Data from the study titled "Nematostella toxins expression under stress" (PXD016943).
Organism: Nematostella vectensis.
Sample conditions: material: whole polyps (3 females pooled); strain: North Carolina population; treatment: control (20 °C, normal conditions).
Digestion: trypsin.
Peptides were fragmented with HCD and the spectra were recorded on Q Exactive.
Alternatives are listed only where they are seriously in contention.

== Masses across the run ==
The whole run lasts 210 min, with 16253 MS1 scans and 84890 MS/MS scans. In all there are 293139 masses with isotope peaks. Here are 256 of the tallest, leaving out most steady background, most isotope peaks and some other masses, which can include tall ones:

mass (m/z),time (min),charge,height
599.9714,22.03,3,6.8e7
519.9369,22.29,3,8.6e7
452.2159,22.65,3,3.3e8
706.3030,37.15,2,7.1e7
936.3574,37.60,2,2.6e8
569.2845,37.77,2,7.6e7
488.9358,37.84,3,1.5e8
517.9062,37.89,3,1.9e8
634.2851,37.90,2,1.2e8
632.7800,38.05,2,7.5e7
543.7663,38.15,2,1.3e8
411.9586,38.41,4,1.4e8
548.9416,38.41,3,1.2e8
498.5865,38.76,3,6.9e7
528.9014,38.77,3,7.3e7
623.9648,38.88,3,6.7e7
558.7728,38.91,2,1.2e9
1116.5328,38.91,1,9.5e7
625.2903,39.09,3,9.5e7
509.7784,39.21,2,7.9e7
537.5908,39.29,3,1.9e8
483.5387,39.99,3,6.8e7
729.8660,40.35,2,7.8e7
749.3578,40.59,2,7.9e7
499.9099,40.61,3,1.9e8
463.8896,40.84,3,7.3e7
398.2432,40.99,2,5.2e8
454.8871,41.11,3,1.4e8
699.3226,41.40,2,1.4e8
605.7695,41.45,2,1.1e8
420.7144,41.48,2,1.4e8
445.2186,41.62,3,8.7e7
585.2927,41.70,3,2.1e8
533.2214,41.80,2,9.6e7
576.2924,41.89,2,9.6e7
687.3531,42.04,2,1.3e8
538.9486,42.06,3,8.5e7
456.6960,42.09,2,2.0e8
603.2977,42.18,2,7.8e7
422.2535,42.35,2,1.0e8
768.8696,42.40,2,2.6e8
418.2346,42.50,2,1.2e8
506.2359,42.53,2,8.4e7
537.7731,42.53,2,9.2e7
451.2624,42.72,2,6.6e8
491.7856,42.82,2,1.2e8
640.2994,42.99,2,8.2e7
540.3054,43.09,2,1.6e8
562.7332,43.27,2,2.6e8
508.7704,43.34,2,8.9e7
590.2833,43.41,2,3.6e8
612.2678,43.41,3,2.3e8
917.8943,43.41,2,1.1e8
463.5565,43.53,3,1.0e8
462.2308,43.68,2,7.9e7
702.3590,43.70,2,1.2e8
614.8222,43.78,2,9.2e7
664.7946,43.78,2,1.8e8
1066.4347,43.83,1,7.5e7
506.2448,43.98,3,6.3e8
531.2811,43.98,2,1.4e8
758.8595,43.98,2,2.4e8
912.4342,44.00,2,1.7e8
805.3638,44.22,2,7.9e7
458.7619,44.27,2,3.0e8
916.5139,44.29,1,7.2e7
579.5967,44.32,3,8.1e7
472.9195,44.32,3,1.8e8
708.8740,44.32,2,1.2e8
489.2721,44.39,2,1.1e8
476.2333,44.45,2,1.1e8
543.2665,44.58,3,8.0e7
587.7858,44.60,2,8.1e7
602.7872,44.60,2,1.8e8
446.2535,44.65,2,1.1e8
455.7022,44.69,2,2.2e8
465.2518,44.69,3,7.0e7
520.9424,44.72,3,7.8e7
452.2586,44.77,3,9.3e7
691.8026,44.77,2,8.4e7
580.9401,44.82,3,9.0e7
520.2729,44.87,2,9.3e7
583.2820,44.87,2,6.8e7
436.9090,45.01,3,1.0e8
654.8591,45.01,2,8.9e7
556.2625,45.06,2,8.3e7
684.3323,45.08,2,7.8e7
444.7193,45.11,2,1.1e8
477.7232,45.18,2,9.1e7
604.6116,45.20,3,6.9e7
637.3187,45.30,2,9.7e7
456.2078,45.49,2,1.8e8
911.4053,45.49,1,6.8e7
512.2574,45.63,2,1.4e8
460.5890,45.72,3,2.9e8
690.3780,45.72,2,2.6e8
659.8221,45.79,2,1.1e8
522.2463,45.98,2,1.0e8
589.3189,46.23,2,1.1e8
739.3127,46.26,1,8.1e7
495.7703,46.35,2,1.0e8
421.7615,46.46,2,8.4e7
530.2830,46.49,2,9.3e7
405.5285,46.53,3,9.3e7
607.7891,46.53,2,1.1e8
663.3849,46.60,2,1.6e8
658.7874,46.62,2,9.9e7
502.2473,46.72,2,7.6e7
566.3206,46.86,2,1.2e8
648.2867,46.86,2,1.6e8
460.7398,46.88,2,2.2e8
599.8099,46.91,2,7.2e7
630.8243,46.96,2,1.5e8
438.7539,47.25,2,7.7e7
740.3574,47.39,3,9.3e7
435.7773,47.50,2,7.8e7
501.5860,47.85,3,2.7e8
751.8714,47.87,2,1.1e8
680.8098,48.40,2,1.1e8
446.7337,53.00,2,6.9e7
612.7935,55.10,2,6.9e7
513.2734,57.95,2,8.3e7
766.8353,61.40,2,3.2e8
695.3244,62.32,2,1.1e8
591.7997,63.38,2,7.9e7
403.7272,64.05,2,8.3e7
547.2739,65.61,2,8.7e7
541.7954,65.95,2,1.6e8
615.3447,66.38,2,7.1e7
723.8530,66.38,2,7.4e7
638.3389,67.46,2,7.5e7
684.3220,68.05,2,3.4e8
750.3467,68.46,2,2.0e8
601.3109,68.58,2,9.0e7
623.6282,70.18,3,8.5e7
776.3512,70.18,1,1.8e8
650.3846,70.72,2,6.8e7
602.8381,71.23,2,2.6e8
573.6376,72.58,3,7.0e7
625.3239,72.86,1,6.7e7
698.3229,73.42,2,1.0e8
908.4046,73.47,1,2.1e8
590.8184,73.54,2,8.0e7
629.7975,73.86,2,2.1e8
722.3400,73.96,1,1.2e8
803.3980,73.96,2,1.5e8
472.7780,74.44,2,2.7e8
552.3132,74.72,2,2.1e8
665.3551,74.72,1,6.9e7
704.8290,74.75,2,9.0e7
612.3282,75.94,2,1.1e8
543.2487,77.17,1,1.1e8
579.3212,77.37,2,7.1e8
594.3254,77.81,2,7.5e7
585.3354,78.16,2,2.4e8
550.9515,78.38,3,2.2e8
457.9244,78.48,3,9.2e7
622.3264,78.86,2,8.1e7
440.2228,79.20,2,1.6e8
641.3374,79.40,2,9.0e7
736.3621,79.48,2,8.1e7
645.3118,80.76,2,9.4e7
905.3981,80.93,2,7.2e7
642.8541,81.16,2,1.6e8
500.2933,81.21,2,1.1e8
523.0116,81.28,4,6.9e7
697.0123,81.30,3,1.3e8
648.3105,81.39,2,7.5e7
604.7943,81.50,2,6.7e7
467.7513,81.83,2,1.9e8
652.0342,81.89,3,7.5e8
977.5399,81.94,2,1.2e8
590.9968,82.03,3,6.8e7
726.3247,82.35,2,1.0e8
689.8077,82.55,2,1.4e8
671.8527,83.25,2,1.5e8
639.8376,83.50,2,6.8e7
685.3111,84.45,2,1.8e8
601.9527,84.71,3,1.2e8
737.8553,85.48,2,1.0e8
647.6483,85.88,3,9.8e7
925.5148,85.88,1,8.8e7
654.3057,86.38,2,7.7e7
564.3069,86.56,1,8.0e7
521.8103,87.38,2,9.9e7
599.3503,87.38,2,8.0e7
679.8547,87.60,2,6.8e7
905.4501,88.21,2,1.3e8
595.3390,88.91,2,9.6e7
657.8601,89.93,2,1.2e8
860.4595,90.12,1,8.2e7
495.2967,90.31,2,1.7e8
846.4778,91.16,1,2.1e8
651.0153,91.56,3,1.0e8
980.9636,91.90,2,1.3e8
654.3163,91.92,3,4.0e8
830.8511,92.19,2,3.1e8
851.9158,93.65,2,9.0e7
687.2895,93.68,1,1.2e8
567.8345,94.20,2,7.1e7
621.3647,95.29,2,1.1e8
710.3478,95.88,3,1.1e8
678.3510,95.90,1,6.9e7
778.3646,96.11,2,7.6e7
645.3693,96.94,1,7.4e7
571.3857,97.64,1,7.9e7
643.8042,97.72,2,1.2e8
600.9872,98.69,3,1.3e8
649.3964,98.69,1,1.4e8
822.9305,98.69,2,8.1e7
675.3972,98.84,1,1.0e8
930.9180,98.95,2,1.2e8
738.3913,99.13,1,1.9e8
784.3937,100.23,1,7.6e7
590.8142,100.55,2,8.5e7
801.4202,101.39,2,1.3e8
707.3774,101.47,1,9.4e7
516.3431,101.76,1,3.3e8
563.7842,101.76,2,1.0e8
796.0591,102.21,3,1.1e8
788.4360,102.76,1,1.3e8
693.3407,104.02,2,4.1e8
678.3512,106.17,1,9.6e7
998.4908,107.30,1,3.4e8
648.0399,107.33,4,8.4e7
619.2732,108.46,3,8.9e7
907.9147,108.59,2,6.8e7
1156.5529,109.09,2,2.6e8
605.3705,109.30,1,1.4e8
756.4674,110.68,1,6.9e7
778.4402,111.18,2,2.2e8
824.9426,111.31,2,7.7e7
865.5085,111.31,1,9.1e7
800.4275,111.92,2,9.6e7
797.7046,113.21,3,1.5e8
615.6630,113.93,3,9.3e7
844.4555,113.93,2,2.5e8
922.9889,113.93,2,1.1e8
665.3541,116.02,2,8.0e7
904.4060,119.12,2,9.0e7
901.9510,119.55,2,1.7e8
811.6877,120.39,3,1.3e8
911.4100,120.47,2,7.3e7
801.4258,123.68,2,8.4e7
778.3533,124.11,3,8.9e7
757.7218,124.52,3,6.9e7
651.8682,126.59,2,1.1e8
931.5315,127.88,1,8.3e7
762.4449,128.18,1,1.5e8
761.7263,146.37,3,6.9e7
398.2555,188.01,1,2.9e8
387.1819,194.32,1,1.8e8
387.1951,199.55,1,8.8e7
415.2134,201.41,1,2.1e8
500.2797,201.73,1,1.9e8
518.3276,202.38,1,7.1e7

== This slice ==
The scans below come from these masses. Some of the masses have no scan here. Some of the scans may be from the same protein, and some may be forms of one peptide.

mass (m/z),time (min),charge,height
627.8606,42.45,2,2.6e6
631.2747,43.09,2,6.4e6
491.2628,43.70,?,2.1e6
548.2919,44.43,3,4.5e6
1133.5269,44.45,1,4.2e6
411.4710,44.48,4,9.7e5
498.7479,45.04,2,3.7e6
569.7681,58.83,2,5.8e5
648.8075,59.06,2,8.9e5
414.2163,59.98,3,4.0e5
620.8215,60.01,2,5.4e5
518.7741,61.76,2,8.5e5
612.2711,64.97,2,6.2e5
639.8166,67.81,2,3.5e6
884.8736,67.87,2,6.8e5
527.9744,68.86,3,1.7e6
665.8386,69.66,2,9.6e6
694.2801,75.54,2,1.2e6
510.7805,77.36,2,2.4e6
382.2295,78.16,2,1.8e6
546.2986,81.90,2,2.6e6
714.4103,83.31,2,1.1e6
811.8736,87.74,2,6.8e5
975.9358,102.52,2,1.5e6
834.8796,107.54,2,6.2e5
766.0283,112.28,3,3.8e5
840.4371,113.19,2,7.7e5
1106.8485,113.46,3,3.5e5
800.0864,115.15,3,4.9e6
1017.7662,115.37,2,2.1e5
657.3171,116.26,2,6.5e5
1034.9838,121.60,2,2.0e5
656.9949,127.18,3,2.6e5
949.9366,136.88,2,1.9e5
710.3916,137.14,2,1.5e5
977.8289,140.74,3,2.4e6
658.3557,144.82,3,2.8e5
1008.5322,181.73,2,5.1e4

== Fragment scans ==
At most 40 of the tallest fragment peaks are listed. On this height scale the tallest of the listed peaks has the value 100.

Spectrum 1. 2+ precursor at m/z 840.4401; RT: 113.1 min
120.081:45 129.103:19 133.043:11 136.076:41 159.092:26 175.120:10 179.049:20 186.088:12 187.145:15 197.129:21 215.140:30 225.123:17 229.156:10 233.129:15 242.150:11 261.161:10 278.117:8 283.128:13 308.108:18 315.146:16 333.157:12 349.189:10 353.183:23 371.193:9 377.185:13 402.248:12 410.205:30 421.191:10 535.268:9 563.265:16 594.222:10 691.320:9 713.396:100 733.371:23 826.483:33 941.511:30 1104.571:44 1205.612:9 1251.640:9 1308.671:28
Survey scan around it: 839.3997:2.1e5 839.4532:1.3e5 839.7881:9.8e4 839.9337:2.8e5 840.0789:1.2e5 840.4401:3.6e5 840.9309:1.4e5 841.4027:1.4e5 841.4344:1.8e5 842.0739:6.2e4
Ions assigned: no assignments
Matches: unidentified

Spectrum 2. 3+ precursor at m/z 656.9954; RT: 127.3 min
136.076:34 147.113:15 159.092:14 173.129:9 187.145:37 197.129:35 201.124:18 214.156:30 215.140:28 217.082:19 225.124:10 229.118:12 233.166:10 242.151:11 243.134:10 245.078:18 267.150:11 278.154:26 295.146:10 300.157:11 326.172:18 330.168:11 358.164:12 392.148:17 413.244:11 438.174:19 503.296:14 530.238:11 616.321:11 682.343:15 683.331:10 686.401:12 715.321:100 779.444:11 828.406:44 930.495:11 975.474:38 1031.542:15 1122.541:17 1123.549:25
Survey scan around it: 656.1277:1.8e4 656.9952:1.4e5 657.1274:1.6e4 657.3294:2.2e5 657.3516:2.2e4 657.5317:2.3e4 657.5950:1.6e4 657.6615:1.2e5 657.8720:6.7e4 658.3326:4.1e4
Ions assigned: y1 +K = 147.113, y2 +M = 278.154, y4 +HD = 530.238, y7 +GGA = 715.321, y7++ = 358.164, y8 +I = 828.406, y9 +F = 975.474, y10 +F = 1122.541, b2 +QL = 242.151, b2-NH3 = 225.124, b3-NH3 = 326.172, b6-H2O = 682.343, b6-NH3 = 683.331, b9-H2O = 1123.549, a2 = 214.156, internal LT-CO = 187.145, internal LT-H2O = 197.129, internal LD-CO = 201.124, internal LT = 215.140, internal DE-CO = 217.082, internal LD = 229.118, internal DE = 245.078, internal FF-CO = 267.150, internal FF = 295.146, internal TLD = 330.168, internal DEF = 392.148
Matches:
  QLTLDEFFFIGGAHDMK, 99%

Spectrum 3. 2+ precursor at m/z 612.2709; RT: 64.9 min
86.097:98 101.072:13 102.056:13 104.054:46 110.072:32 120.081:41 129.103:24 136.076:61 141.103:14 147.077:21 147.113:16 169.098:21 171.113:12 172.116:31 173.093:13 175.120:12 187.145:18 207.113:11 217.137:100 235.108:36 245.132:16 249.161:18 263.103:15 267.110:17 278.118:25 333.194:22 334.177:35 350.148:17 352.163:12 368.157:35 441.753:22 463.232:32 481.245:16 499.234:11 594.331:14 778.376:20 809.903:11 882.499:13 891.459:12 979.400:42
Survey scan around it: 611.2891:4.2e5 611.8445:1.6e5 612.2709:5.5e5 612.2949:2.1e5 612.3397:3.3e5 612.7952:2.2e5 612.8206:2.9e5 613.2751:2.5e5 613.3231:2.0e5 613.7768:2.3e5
Ions assigned: y1 +K = 147.113, y2 +W = 333.194, y8 = 979.400, b2 +MI = 245.132, y1-H2O = 129.103, a2 = 217.137, immonium L/I = 86.097, immonium E = 102.056, immonium M = 104.054
Matches:
  MIDEGETDWK, 45%

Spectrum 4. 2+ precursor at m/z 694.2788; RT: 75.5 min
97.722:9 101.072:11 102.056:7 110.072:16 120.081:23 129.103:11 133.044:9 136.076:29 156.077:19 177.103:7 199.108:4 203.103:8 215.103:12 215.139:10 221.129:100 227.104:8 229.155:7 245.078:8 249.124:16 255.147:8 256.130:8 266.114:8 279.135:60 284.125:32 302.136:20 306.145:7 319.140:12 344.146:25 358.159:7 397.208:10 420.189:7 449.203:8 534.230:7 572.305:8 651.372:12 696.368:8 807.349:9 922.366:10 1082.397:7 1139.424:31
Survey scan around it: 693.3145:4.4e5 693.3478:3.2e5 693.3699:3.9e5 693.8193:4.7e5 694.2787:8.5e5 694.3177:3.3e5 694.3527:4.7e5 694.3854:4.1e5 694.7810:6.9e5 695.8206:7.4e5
Ions assigned: y2 +HY = 319.140, y3 +T = 420.189, y4 +N = 534.230, y6 +C[Carbamidomethyl]L = 807.349, y7 +D = 922.366, y8 +C[Carbamidomethyl] = 1082.397, y9 +G = 1139.424, b2 +TF = 249.124, b3 +G = 306.145, a2 = 221.129, immonium H = 110.072, immonium F = 120.081, immonium C(cam) = 133.044, immonium Y = 136.076
Matches:
  TFGC[Carbamidomethyl]DC[Carbamidomethyl]LNTHY, 99%

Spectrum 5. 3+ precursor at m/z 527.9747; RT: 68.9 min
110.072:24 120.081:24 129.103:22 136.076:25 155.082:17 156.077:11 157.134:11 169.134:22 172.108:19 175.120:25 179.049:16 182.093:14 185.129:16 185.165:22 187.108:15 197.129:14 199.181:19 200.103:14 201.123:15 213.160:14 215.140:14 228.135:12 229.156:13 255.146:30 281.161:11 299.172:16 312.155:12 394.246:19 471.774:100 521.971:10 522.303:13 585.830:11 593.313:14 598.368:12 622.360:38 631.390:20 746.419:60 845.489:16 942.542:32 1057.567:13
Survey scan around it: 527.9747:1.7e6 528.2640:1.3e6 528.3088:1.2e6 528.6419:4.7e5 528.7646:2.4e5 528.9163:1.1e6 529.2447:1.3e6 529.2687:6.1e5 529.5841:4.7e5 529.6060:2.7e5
Ions assigned: y1 +R = 175.120, y5 = 631.390, y6 +D = 746.419, y7 +V = 845.489, y8 +P = 942.542, y8++ = 471.774, y9 +D = 1057.567, y10++ +I = 585.830, b2 +QA = 200.103, b3 +V = 299.172, b2-H2O = 182.093, b3-H2O = 281.161, b4-H2O = 394.246, b6-H2O = 622.360, a2 = 172.108, precursor-H2O+++ = 521.971, precursor-NH3+++ = 522.303, internal PV-CO = 169.134, internal VI-CO = 185.165, internal PV = 197.129, internal VI = 213.160, internal QV = 228.135, internal DPV = 312.155
Matches:
  QAVIIDPVDTQVKR, 99%

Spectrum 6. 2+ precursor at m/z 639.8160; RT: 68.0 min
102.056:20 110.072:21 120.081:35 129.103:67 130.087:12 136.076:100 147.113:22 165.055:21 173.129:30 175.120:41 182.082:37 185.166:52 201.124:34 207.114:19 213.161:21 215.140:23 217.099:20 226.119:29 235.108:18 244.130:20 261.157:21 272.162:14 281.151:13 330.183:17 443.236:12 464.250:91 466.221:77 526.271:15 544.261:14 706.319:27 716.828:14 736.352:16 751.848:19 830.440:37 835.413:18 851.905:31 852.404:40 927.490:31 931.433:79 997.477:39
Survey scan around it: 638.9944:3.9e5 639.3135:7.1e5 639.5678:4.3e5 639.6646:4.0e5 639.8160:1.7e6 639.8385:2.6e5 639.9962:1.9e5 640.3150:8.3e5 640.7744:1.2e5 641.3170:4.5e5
Ions assigned: y1 +K = 147.113, y2 +N = 261.157, y6 = 706.319, y8 +PQ = 931.433, y8++ = 466.221, b2 +FS = 235.108, y1-H2O = 129.103, y1-NH3 = 130.087, y2-NH3 = 244.130, b2-H2O = 217.099, b3-H2O = 330.183, a2 = 207.114, immonium E = 102.056, immonium F = 120.081
Matches:
  FSLPQGQEMNK, 99%

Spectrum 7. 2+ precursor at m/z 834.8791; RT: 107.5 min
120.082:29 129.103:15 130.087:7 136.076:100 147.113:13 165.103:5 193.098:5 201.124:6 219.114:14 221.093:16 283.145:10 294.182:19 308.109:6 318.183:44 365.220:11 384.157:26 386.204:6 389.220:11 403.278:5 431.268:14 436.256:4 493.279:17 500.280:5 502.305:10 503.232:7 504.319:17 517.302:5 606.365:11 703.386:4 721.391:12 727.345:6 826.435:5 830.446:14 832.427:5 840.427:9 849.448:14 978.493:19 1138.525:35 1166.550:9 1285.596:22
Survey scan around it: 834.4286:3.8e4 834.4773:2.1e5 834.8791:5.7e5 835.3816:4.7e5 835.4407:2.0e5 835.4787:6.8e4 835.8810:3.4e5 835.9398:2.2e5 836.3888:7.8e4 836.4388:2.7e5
Ions assigned: y1 +K = 147.113, y2 +F = 294.182, y3 +A = 365.220, y4 +A = 436.256, y5 +G = 493.279, y6 +L = 606.365, y7 +D = 721.391, y8 +Q = 849.448, y9 +E = 978.493, y10 +C[Carbamidomethyl] = 1138.525, y11 +F = 1285.596, b2 +YG = 221.093, b3 +Y = 384.157, y1-H2O = 129.103, y1-NH3 = 130.087, y7-H2O = 703.386, y8-NH3 = 832.427, a2 = 193.098, internal AF = 219.114, internal FC[Carbamidomethyl] = 308.109, immonium F = 120.082, immonium Y = 136.076
Matches:
  YGYFC[Carbamidomethyl]EQDLGAAFK, 99%

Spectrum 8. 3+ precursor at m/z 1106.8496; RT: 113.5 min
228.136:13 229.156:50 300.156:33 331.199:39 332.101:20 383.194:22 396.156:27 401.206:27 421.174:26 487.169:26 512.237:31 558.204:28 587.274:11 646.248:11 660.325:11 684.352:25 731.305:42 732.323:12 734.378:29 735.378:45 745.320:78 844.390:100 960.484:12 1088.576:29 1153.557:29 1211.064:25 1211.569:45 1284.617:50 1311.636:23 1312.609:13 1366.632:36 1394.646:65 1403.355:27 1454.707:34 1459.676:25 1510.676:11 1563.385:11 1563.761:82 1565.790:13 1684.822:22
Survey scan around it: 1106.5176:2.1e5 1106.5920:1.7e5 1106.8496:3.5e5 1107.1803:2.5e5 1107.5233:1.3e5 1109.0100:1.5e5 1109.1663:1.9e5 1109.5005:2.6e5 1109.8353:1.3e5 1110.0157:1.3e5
Ions assigned: y3 +SPK = 331.199, y11 = 1311.636, y20++ = 1153.557, y21++ +D = 1211.064, y22++ +F = 1284.617, y24++ +GY = 1394.646, b3 +AID = 300.156, b4 +T = 401.206, b6 +EG = 587.274, b4-H2O = 383.194, b5-H2O = 512.237, b7-H2O = 732.323, y21++ isotope = 1211.569
Matches:
  AIDTEGYFDGNAYAEYLLHDQDEKIDSPK with an M+1 precursor, 90%

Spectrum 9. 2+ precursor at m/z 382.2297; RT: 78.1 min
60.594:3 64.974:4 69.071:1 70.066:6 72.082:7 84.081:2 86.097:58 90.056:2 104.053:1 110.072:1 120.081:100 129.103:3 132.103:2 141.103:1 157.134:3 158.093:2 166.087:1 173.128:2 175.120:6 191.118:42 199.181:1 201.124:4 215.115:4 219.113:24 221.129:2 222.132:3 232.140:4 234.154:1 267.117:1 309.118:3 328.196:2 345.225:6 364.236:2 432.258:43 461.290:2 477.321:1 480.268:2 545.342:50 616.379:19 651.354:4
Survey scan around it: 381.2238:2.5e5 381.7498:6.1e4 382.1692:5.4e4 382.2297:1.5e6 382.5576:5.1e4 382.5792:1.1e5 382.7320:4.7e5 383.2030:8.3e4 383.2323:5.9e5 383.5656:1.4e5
Ions assigned: y1 +R = 175.120, y2 +G = 232.140, y3 +L = 345.225, y4 +S = 432.258, y5 +I = 545.342, y6 +A = 616.379, b2 +FA = 219.113, y1-NH3 = 158.093, y2-NH3 = 215.115, y3-NH3 = 328.196, a2 = 191.118, internal IS-CO = 173.128, internal IS = 201.124, immonium L/I = 86.097, immonium F = 120.081
Matches:
  FAISLGR, 99%

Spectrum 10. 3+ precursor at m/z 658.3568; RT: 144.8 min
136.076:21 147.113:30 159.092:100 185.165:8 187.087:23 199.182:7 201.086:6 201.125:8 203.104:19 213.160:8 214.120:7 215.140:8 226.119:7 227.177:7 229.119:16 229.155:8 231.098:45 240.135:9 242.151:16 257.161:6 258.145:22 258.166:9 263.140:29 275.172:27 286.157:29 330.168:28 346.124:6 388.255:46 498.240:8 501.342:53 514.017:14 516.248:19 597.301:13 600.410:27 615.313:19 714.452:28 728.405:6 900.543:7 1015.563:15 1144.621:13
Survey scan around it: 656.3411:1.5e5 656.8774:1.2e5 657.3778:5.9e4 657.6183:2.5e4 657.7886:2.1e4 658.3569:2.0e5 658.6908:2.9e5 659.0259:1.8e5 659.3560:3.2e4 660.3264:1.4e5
Ions assigned: y1 +K = 147.113, y2 +Q = 275.172, y3 +L = 388.255, y4 +L = 501.342, y5 +V = 600.410, y6 +N = 714.452, y7 +W = 900.543, y8 +D = 1015.563, y9 +E = 1144.621, b2 +VW = 286.157, b4 +TE = 516.248, b5 +V = 615.313, b6 +L = 728.405, y2-H2O = 257.161, y2-NH3 = 258.145, b4-H2O = 498.240, b5-H2O = 597.301, a2 = 258.166, internal VL-CO = 185.165, internal LL-CO = 199.182, internal EV-CO = 201.125, internal TE-CO = 203.104, internal VL = 213.160, internal NV = 214.120, internal LT = 215.140, internal LL = 227.177, internal EV = 229.119, internal TE = 231.098, internal LQ = 242.151, internal TEV = 330.168, internal TED = 346.124, immonium W = 159.092
Matches:
  VWTEVLTEDWNVLLQK, 99%

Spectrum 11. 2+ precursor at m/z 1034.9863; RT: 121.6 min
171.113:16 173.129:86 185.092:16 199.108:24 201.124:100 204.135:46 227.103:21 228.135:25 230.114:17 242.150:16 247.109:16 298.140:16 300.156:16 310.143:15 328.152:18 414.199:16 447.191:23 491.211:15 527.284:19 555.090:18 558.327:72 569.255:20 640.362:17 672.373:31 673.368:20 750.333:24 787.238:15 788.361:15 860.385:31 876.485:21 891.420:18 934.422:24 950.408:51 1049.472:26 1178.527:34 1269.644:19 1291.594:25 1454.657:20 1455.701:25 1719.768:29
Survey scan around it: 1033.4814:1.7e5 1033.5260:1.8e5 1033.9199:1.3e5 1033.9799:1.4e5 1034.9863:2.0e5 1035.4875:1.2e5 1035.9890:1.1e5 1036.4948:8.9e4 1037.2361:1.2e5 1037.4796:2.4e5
Ions assigned: y8 = 950.408, y9 +V = 1049.472, y10 +E = 1178.527, y11 +I = 1291.594, y12 +Y = 1454.657, y15++ +PTE = 891.420, b2 +SL = 201.124, a2 = 173.129, internal PTE-H2O = 310.143, internal PTE = 328.152
Matches:
  SLSPTEYIEVGTC[Carbamidomethyl]HITDF, 90%

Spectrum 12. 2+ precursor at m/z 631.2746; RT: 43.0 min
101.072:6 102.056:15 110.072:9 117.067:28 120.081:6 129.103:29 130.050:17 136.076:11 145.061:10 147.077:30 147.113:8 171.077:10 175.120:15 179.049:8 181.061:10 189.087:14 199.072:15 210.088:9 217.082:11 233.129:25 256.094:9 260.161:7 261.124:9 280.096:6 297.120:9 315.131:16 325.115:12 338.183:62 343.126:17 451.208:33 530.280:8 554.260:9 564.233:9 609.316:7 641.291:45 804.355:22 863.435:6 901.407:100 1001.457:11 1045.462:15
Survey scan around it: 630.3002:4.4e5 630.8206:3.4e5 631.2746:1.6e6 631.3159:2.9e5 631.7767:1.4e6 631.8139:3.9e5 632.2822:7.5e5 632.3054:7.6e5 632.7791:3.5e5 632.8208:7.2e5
Ions assigned: y1 +R = 175.120, y2 +Y = 338.183, y4 +TD = 554.260, y5 +S = 641.291, y6 +Y = 804.355, y7 +P = 901.407, y7++ = 451.208, y9 +GS = 1045.462, b2 +ES = 217.082, b2-H2O = 199.072, b3-H2O = 256.094, b4-H2O = 343.126, a1 = 102.056, a2 = 189.087, internal SG-CO = 117.067, internal SG = 145.061, internal PY-CO = 233.129, internal PY = 261.124, internal PYSTD = 564.233, immonium Y = 136.076
Matches:
  ESGSPYSTDYR, 99%

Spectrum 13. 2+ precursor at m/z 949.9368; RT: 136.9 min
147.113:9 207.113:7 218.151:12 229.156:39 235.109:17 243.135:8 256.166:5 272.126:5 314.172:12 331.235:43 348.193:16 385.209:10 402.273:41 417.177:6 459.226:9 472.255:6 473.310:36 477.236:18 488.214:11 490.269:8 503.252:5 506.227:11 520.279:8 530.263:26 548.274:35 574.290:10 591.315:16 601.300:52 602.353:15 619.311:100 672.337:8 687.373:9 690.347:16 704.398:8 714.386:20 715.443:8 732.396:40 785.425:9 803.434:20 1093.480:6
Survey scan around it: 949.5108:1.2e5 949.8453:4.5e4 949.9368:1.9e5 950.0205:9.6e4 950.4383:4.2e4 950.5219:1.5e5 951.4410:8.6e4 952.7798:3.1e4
Ions assigned: y9 = 1093.480
Matches:
  FPEFWVNAEDFNPMR, 60%

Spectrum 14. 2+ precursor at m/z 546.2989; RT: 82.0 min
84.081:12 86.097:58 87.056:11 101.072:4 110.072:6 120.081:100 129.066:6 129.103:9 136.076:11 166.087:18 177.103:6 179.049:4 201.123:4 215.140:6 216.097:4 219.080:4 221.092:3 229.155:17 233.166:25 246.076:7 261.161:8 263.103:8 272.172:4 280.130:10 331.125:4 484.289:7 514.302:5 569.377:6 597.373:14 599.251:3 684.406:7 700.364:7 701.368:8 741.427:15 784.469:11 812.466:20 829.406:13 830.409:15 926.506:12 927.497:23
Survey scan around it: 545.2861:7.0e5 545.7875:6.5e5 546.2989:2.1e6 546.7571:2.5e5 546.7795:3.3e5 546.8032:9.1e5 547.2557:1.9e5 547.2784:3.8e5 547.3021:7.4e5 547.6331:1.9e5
Ions assigned: y1 +F = 166.087, y2 +N = 280.130, b4 = 484.289, b5 +I = 597.373, b6 +S = 684.406, b7 +G = 741.427, b8 +A = 812.466, b9 +N = 926.506, y2-NH3 = 263.103, a5 = 569.377, a8 = 784.469, internal GA-CO = 101.072, internal GA = 129.066, internal IS = 201.123, internal SGA = 216.097, immonium L/I = 86.097, immonium N = 87.056, immonium F = 120.081
Matches:
  IRDVISGANF, 99%

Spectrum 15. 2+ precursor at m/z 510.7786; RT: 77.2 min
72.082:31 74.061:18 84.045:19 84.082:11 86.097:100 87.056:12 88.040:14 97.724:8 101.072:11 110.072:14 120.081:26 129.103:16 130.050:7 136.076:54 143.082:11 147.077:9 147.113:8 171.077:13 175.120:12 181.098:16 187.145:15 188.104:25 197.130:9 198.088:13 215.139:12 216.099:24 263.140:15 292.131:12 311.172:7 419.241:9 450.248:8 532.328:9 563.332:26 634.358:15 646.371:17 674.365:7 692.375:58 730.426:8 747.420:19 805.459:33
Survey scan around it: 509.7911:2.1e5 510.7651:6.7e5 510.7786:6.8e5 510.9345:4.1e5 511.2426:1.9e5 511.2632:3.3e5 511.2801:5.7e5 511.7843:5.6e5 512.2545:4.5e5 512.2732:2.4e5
Ions assigned: y1 +R = 175.120, y3 +QF = 450.248, y4 +L = 563.332, y5 +E = 692.375, y6 +I = 805.459, b2 +NT = 216.099, y5-H2O = 674.365, b2-H2O = 198.088, b3-H2O = 311.172, a1 = 87.056, a2 = 188.104, internal TI-CO = 187.145, internal TI-H2O = 197.130, internal TI = 215.139, immonium T = 74.061, immonium E-H2O = 84.045, immonium L/I = 86.097, immonium Q = 101.072, immonium F = 120.081
Matches:
  NTIELQFR, 99%

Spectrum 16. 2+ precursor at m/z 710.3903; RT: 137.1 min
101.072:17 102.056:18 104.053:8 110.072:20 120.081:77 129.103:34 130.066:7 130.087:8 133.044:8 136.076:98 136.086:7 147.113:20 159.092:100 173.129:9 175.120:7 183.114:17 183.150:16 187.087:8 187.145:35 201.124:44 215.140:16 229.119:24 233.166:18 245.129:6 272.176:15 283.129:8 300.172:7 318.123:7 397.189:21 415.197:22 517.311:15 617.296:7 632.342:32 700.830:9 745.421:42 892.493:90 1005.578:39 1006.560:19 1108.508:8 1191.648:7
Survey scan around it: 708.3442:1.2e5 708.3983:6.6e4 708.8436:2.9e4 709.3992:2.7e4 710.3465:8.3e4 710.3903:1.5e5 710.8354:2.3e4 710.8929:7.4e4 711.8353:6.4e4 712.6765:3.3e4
Ions assigned: y1 +R = 175.120, y4 +QLT = 517.311, y5 +D = 632.342, y6 +L = 745.421, y7 +F = 892.493, y8 +L = 1005.578, y9 +W = 1191.648, b2 +EV = 229.119, b3 +W = 415.197, b3-H2O = 397.189, a1 = 102.056, a2 = 201.124, internal LT-CO = 187.145, internal LT = 215.140, internal WL-CO = 272.176, internal WL = 300.172, immonium Q = 101.072, immonium F = 120.081, immonium W = 159.092
Matches:
  EVWLFLDQLTR, 99%

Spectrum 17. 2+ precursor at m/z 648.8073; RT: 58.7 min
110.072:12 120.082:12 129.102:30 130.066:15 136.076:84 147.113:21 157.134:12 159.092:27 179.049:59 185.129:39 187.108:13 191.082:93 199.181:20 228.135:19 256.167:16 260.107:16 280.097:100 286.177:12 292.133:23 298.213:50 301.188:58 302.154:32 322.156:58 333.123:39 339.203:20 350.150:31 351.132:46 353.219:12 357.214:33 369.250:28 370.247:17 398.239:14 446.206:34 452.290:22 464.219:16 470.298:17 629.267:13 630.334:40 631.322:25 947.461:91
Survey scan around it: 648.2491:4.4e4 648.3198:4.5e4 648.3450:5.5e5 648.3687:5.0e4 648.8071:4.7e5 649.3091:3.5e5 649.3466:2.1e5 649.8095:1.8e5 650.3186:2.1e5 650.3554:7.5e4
Ions assigned: y1 +K = 147.113, y3 +PG = 301.188, y10 = 947.461, b2 +YW = 350.150, y1-H2O = 129.102, y2-NH3 = 187.108, a2 = 322.156, internal GPQY = 446.206, immonium Y = 136.076, immonium W = 159.092
Matches:
  YWGGSGPQYPGK, 45%

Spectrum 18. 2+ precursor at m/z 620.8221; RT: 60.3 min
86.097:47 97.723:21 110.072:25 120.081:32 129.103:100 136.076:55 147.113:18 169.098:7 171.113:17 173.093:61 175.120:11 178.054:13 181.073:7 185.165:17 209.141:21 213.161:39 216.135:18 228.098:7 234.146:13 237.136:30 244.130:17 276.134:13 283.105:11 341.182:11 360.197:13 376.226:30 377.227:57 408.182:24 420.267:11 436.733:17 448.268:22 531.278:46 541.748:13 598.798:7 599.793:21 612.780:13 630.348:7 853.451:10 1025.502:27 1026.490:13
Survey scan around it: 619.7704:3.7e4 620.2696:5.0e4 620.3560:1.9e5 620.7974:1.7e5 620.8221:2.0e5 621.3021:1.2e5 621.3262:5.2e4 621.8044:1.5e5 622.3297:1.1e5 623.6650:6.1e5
Ions assigned: y1 +K = 147.113, y2 +S = 234.146, y7 = 853.451, y9 +GD = 1025.502, b2 +SK = 216.135, y1-H2O = 129.103, immonium L/I = 86.097, immonium F = 120.081
Matches:
  SKGDFVEIMSK, 90%

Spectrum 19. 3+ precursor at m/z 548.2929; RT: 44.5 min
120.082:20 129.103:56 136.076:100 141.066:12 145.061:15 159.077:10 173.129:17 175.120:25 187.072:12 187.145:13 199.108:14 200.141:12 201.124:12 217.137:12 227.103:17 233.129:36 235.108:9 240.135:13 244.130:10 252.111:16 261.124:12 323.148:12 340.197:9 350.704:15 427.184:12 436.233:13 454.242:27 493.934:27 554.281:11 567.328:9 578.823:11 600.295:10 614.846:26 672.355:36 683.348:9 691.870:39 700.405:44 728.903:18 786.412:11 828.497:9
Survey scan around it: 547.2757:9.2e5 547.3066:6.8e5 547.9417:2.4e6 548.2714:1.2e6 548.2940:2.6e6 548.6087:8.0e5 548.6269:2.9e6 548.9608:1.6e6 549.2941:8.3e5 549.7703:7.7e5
Ions assigned: y1 +R = 175.120, y6 = 700.405, y6++ = 350.704, y7 +K = 828.497, y10++ +EAQ = 578.823, y12++ +PE = 691.870, y13+++ +P = 493.934, b2 +YP = 261.124, a2 = 233.129, internal PEEA = 427.184, immonium Y = 136.076
Matches:
  YPPEEAQKPESVIR, 90%

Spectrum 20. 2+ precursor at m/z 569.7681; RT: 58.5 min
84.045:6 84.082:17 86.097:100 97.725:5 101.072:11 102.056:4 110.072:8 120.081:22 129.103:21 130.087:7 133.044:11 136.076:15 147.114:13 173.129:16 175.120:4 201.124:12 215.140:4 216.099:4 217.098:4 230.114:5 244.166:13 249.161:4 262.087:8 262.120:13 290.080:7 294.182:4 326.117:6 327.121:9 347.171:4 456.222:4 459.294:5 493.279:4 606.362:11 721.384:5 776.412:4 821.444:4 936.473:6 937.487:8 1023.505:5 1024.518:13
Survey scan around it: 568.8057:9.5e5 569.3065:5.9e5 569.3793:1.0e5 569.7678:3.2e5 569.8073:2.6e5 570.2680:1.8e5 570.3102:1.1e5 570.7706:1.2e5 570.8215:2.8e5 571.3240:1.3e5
Relative to scan 7, the neutral mass is about 530.22 Da lighter. Recurring here: that scan's y1, y2, y5, y6 and y7.
Ions assigned: y1 +K = 147.114, y2 +F = 294.182, y5 +GAA = 493.279, y6 +L = 606.362, y7 +D = 721.384, b2 +C[Carbamidomethyl]E = 290.080, y1-H2O = 129.103, y1-NH3 = 130.087, a1 = 133.044, a2 = 262.087, internal GAAF = 347.171, immonium E-H2O = 84.045, immonium K-NH3 = 84.082, immonium L/I = 86.097, immonium Q = 101.072, immonium E = 102.056, immonium F = 120.081
Matches:
  C[Carbamidomethyl]EQDLGAAFK, 99%

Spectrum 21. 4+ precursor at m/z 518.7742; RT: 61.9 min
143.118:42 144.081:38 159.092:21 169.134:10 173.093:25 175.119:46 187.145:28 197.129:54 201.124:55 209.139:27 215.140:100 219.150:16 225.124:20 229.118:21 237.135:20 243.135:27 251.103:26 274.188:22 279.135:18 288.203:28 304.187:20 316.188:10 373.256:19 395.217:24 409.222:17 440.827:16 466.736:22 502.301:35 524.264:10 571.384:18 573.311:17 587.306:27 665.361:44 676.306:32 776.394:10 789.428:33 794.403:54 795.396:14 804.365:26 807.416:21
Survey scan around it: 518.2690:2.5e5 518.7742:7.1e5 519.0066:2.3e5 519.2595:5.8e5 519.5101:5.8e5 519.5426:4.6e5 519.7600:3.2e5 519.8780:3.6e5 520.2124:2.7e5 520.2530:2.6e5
Ions assigned: no assignments
Matches: not identified

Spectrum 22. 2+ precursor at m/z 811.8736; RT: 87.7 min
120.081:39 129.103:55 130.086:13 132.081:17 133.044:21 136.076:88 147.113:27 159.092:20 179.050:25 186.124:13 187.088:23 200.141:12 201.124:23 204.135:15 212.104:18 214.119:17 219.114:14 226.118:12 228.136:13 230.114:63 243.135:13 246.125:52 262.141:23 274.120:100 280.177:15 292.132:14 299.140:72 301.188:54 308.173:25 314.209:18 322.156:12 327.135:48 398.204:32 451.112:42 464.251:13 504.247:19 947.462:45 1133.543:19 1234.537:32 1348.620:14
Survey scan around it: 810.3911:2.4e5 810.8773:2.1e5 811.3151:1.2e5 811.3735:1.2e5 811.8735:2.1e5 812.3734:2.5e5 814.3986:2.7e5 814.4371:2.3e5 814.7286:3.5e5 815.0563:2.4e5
Ions assigned: y1 +K = 147.113, y2 +G = 204.135, y3 +P = 301.188, y4 +Y = 464.251, y10 = 947.462, y11 +W = 1133.543, b2 +YY = 327.135, y1-H2O = 129.103, y1-NH3 = 130.086, y2-H2O = 186.124, a2 = 299.140, immonium Y = 136.076, immonium W = 159.092
Matches:
  YYYWGGSGPQYPGK, 99%

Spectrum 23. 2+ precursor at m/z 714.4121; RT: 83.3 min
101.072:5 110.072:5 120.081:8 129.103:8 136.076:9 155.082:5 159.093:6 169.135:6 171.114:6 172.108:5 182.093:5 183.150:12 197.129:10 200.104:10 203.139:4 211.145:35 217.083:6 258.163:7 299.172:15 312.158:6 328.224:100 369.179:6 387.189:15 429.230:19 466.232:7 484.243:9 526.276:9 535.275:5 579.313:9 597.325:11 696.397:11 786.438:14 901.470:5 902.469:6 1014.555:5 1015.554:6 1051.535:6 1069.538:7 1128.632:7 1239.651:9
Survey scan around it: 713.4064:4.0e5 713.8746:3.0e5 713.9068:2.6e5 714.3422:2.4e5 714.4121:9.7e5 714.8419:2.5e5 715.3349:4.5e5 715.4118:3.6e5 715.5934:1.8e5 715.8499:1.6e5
Ions assigned: y7 = 786.438, y8 +D = 901.470, y9 +I = 1014.555, b2 +QA = 200.104, b3 +V = 299.172, y1-H2O = 129.103, b2-H2O = 182.093, a1 = 101.072, a2 = 172.108, y8 isotope = 902.469, y9 isotope = 1015.554
Matches:
  QAVIIDPVDTQVK with an M+2 precursor, 85%

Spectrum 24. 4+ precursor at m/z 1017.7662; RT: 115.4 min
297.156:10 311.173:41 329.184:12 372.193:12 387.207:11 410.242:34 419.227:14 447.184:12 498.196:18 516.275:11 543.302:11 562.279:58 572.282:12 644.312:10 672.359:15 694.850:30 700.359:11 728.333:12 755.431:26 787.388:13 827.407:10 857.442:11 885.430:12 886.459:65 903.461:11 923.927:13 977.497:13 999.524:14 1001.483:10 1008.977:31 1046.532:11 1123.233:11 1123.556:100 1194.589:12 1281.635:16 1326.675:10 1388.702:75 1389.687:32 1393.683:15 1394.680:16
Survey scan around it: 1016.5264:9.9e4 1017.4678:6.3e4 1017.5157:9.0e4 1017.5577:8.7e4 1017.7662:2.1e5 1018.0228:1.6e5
Ions assigned: y6 = 728.333, y7 +V = 827.407, y10 +PQA = 1123.556, y10++ = 562.279, y11 +A = 1194.589, y12 +S = 1281.635, y13 +L = 1394.680, y26++ = 1389.687, b3 +NLT = 329.184, b7 = 700.359, b3-H2O = 311.173, b4-H2O = 410.242, internal APQ = 297.156
Matches:
  NLTVANSPYTINQDDANTIINKAEALSAPQAVSDDVHR with an M+2 precursor, 45%
  NLTVANSPYTIN[Deamidated]QDDANTIINKAEALSAPQAVSDDVHR with an M+1 precursor, 10%

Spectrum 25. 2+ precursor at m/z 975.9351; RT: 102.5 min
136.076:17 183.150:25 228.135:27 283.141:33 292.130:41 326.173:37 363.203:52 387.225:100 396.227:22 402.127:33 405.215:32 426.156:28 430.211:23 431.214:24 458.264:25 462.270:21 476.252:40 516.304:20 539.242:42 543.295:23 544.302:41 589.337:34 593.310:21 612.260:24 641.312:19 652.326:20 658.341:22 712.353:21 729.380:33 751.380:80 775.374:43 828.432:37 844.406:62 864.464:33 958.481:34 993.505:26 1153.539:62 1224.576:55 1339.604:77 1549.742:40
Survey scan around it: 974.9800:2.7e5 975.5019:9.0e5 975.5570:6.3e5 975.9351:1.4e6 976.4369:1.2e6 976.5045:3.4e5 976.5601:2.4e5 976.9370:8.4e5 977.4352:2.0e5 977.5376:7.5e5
Ions assigned: y3 +STR = 363.203, y4 +V = 462.270, y5 +M = 593.310, y7 +GT = 751.380, y8 +I = 864.464, y9 +E = 993.505, y10 +C[Carbamidomethyl] = 1153.539, y11 +A = 1224.576, y12 +D = 1339.604, y14 +PI = 1549.742, y14++ = 775.374, b4 = 402.127, b6 +PI = 612.260, internal DPI = 326.173
Matches:
  GDNDPIDAC[Carbamidomethyl]EIGTMVSTR, 99%

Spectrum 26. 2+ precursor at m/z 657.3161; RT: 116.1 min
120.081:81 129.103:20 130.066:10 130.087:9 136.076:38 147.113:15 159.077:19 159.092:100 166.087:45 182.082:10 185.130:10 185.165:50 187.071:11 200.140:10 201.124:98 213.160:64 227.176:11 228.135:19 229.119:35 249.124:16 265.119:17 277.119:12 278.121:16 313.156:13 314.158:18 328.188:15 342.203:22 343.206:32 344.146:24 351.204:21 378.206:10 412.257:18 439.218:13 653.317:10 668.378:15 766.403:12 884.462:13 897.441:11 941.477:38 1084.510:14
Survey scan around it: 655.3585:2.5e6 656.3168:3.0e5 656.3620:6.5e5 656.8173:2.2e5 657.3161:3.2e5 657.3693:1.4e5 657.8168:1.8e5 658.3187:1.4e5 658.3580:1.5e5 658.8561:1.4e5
Ions assigned: y1 +K = 147.113, y3 +GF = 351.204, y6 +FAV = 668.378, y8 +TD = 884.462, y9 +G = 941.477, b2 +DA = 187.071, y1-H2O = 129.103, y1-NH3 = 130.087, a2 = 159.077, internal AVG = 228.135, immonium F = 120.081, immonium W = 159.092
Matches:
  DAWGTDFAVGFK, 99%

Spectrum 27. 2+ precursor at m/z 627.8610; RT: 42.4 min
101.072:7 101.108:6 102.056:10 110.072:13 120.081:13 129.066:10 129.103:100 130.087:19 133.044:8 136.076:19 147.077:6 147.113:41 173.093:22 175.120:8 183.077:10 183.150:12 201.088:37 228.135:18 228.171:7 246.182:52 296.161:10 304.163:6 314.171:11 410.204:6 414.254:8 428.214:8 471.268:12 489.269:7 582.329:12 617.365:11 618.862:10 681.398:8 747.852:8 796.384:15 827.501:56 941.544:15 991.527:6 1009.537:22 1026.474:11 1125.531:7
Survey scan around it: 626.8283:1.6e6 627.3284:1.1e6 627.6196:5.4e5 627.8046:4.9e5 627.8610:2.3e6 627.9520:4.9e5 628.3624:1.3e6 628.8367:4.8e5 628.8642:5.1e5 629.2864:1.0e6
Ions assigned: y1 +K = 147.113, y2 +V = 246.182, y4 +QD = 489.269, y5 +K = 617.365, y7 +PI = 827.501, y7++ = 414.254, y8 +N = 941.544, b2 +EA = 201.088, b3 +L = 314.171, b4 +N = 428.214, b9 = 1009.537, y1-H2O = 129.103, y1-NH3 = 130.087, y2-H2O = 228.171, b2-H2O = 183.077, b3-H2O = 296.161, b4-H2O = 410.204, b9-H2O = 991.527, a1 = 102.056, a2 = 173.093, internal LN = 228.135, internal PIKQD = 582.329, internal PIKQDV = 681.398, immonium Q = 101.072, immonium K = 101.108
Matches:
  EALNPIKQDVK, 99%

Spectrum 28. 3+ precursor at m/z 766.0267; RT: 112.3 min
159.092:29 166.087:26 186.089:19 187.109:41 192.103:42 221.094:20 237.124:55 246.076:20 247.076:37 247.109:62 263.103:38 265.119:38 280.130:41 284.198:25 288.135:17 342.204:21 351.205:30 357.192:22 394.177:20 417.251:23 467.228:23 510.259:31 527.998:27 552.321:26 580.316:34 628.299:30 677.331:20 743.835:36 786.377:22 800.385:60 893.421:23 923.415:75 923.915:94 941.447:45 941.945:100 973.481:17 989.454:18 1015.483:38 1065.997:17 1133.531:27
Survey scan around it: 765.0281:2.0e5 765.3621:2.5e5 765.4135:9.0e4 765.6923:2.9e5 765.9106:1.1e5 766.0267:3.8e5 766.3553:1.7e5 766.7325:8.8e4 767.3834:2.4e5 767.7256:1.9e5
Ions assigned: y3 +GFK = 351.205, y17++ = 941.447, b2 +YT = 265.119, b2-H2O = 247.109, b3-H2O = 394.177, a2 = 237.124, immonium W = 159.092, y17++ isotope = 941.945
Matches:
  YTFPEGERDAWGTDFAVGFK with an M+3 precursor, 60%

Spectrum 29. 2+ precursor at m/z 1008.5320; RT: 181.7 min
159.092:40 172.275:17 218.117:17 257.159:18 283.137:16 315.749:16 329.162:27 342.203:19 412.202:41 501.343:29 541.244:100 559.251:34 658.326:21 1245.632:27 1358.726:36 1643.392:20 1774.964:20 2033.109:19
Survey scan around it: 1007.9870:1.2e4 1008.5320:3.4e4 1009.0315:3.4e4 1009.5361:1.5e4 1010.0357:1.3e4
Ions assigned: y4 = 501.343, y10 = 1245.632, y11 +L = 1358.726, b2 +[Carbamyl]-VW = 329.162, b4 +TE = 559.251, b5 +V = 658.326, y2-H2O = 257.159, b3-H2O = 412.202, b4-H2O = 541.244, internal EVL = 342.203, immonium W = 159.092
Matches:
  [Carbamyl]-VWTEVLTEDWNVLLQK, 40%

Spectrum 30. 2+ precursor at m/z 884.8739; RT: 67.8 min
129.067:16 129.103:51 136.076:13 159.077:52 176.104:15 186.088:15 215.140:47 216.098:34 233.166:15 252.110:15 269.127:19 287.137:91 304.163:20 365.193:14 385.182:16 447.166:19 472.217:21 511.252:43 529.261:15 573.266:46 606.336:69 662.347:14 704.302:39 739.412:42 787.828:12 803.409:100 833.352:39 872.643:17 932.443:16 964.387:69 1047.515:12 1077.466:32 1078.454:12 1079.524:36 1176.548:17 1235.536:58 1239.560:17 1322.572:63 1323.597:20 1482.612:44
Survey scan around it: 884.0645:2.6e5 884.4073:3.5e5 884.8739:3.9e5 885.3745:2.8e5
Ions assigned: y3 +HTQ = 385.182, y4 +S = 472.217, y5 +T = 573.266, y6 +M = 704.302, y7 +E = 833.352, y8 +M = 964.387, y9 +I = 1077.466, y11 +GT = 1235.536, y12 +S = 1322.572, y13 +C[Carbamidomethyl] = 1482.612, b2 +TG = 159.077, b3 +Q = 287.137, b4 +C[Carbamidomethyl] = 447.166, y1-H2O = 129.067, b3-H2O = 269.127, internal GQ = 186.088, internal TI = 215.140
Matches:
  TGQC[Carbamidomethyl]SGTIMEMTSHTQ, 99%

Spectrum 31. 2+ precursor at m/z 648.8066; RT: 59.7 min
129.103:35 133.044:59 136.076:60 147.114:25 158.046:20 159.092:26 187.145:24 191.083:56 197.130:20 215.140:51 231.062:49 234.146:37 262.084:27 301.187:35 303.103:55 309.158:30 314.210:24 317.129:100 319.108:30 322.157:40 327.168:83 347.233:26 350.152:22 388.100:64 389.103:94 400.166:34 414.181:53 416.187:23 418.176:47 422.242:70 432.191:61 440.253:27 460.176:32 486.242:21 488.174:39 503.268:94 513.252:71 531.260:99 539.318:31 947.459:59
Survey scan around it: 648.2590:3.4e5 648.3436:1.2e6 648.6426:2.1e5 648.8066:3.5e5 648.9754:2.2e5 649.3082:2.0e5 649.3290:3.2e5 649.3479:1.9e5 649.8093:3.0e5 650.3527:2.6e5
Compared with scan 22, this peptide measures about 326.13 Da lighter. Recurring here: scan 22's y1, y3 and y10.
Ions assigned: y1 +K = 147.114, y3 +PG = 301.187, y10 = 947.459, b2 +YW = 350.152, y1-H2O = 129.103, a2 = 322.157, immonium Y = 136.076, immonium W = 159.092
Matches:
  YWGGSGPQYPGK, 55%

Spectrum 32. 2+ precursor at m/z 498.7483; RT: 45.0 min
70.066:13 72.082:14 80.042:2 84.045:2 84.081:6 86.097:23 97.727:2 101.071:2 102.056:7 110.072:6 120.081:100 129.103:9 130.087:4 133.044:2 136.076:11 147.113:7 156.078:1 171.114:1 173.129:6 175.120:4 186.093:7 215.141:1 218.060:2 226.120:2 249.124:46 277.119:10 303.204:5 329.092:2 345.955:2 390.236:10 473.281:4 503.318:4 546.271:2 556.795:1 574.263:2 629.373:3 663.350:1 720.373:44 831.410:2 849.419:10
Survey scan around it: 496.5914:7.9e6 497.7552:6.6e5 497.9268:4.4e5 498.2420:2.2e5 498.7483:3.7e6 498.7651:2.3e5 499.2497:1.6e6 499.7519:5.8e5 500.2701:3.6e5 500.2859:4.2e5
Ions assigned: y1 +K = 147.113, y3 +GV = 303.204, y4 +S = 390.236, y5 +I = 503.318, y6 +C[Carbamidomethyl] = 663.350, y7 +G = 720.373, y8 +E = 849.419, b2 +FE = 277.119, y1-H2O = 129.103, y1-NH3 = 130.087, y8-H2O = 831.410, a2 = 249.124, internal GC[Carbamidomethyl] = 218.060, immonium V = 72.082, immonium E-H2O = 84.045, immonium K-NH3 = 84.081, immonium L/I = 86.097, immonium E = 102.056, immonium F = 120.081, immonium C(cam) = 133.044
Matches:
  FEGC[Carbamidomethyl]ISGVK, 99%

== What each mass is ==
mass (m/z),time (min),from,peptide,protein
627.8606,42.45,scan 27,EALNPIKQDVK,Inorganic pyrophosphatase (A7SNY2)
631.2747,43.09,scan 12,ESGSPYSTDYR,Inorganic pyrophosphatase (A7SNY2)
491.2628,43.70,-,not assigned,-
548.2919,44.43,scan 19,YPPEEAQKPESVIR,Neurexin-4 (A7RRW5)
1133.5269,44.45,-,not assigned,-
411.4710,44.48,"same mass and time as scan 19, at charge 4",YPPEEAQKPESVIR,Neurexin-4 (A7RRW5)
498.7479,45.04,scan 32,FEGC[Carbamidomethyl]ISGVK,Neurexin-4 (A7RRW5)
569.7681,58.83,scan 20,C[Carbamidomethyl]EQDLGAAFK,Neurexin-4 (A7RRW5)
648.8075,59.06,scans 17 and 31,YWGGSGPQYPGK (uncertain),"Neurexin-4 (A7RRW5), if the peptide is right"
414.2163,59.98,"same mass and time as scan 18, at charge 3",SKGDFVEIMSK,"Persulfide dioxygenase ETHE1, mitochondrial (A7S2J6)"
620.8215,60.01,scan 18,SKGDFVEIMSK,"Persulfide dioxygenase ETHE1, mitochondrial (A7S2J6)"
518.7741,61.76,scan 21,not assigned,-
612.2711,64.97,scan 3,MIDEGETDWK (only a guess),"Inorganic pyrophosphatase (A7SNY2), if the peptide is right"
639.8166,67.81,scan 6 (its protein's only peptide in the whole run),FSLPQGQEMNK,Ig-like domain-containing protein (A7RGL6) (rests on one peptide)
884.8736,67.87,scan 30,TGQC[Carbamidomethyl]SGTIMEMTSHTQ,Neurexin-4 (A7RRW5)
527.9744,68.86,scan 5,QAVIIDPVDTQVKR,"Persulfide dioxygenase ETHE1, mitochondrial (A7S2J6)"
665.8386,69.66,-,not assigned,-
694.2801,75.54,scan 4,TFGC[Carbamidomethyl]DC[Carbamidomethyl]LNTHY,Neurexin-4 (A7RRW5)
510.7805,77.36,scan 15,NTIELQFR,Neurexin-4 (A7RRW5)
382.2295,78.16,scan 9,FAISLGR,Neurexin-4 (A7RRW5)
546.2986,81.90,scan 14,IRDVISGANF,Neurexin-4 (A7RRW5)
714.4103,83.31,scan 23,QAVIIDPVDTQVK with an M+2 precursor,"Persulfide dioxygenase ETHE1, mitochondrial (A7S2J6)"
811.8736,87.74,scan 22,YYYWGGSGPQYPGK,Neurexin-4 (A7RRW5)
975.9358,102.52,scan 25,GDNDPIDAC[Carbamidomethyl]EIGTMVSTR,Inorganic pyrophosphatase (A7SNY2)
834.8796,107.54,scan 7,YGYFC[Carbamidomethyl]EQDLGAAFK,Neurexin-4 (A7RRW5)
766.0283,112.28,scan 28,YTFPEGERDAWGTDFAVGFK with an M+3 precursor (uncertain),"Neurexin-4 (A7RRW5), if the peptide is right"
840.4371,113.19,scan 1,not assigned,-
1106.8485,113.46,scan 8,AIDTEGYFDGNAYAEYLLHDQDEKIDSPK with an M+1 precursor,Neurexin-4 (A7RRW5)
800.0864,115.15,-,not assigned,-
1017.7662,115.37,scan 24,NLTVANSPYTINQDDANTIINKAEALSAPQAVSDDVHR with an M+2 precursor (only a guess),"Inorganic pyrophosphatase (A7SNY2), if the peptide is right"
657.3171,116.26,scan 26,DAWGTDFAVGFK,Neurexin-4 (A7RRW5)
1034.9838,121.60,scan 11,SLSPTEYIEVGTC[Carbamidomethyl]HITDF,Neurexin-4 (A7RRW5)
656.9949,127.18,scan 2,QLTLDEFFFIGGAHDMK,Neurexin-4 (A7RRW5)
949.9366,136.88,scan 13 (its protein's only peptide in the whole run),FPEFWVNAEDFNPMR (uncertain),"Uncharacterized protein (A7SNA0), if the peptide is right (rests on one peptide)"
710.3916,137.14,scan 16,EVWLFLDQLTR,Neurexin-4 (A7RRW5)
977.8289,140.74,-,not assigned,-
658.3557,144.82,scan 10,VWTEVLTEDWNVLLQK,Neurexin-4 (A7RRW5)
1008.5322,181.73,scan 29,[Carbamyl]-VWTEVLTEDWNVLLQK (only a guess),"Neurexin-4 (A7RRW5), if the peptide is right"

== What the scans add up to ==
- Scans 2, 4, 7, 8, 9, 10, 11, 14, 15, 16, 19, 20, 22, 26, 30 and 32: 16 peptides of Neurexin-4 (NEMVEDRAFT_v1g240263, A7RRW5). These scans cover residues 51-87, 120-126, 158-168, 181-197, 199-208, 393-410, 428-438, 500-529, 582-595, 874-887, 903-930 and 1021-1029 of its 1177 residues. Scans 17, 28, 29 and 31 may belong here too.
- Scans 5, 18 and 23: 3 peptides of Persulfide dioxygenase ETHE1, mitochondrial (NEMVEDRAFT_v1g184895, A7S2J6). These scans cover residues 29-42 and 199-209 of its 242 residues.
- Scans 12, 25 and 27: 3 peptides of Inorganic pyrophosphatase (NEMVEDRAFT_v1g191879, A7SNY2). These scans cover residues 7-17, 65-75 and 116-133 of its 290 residues. Scans 3 and 24 may belong here too.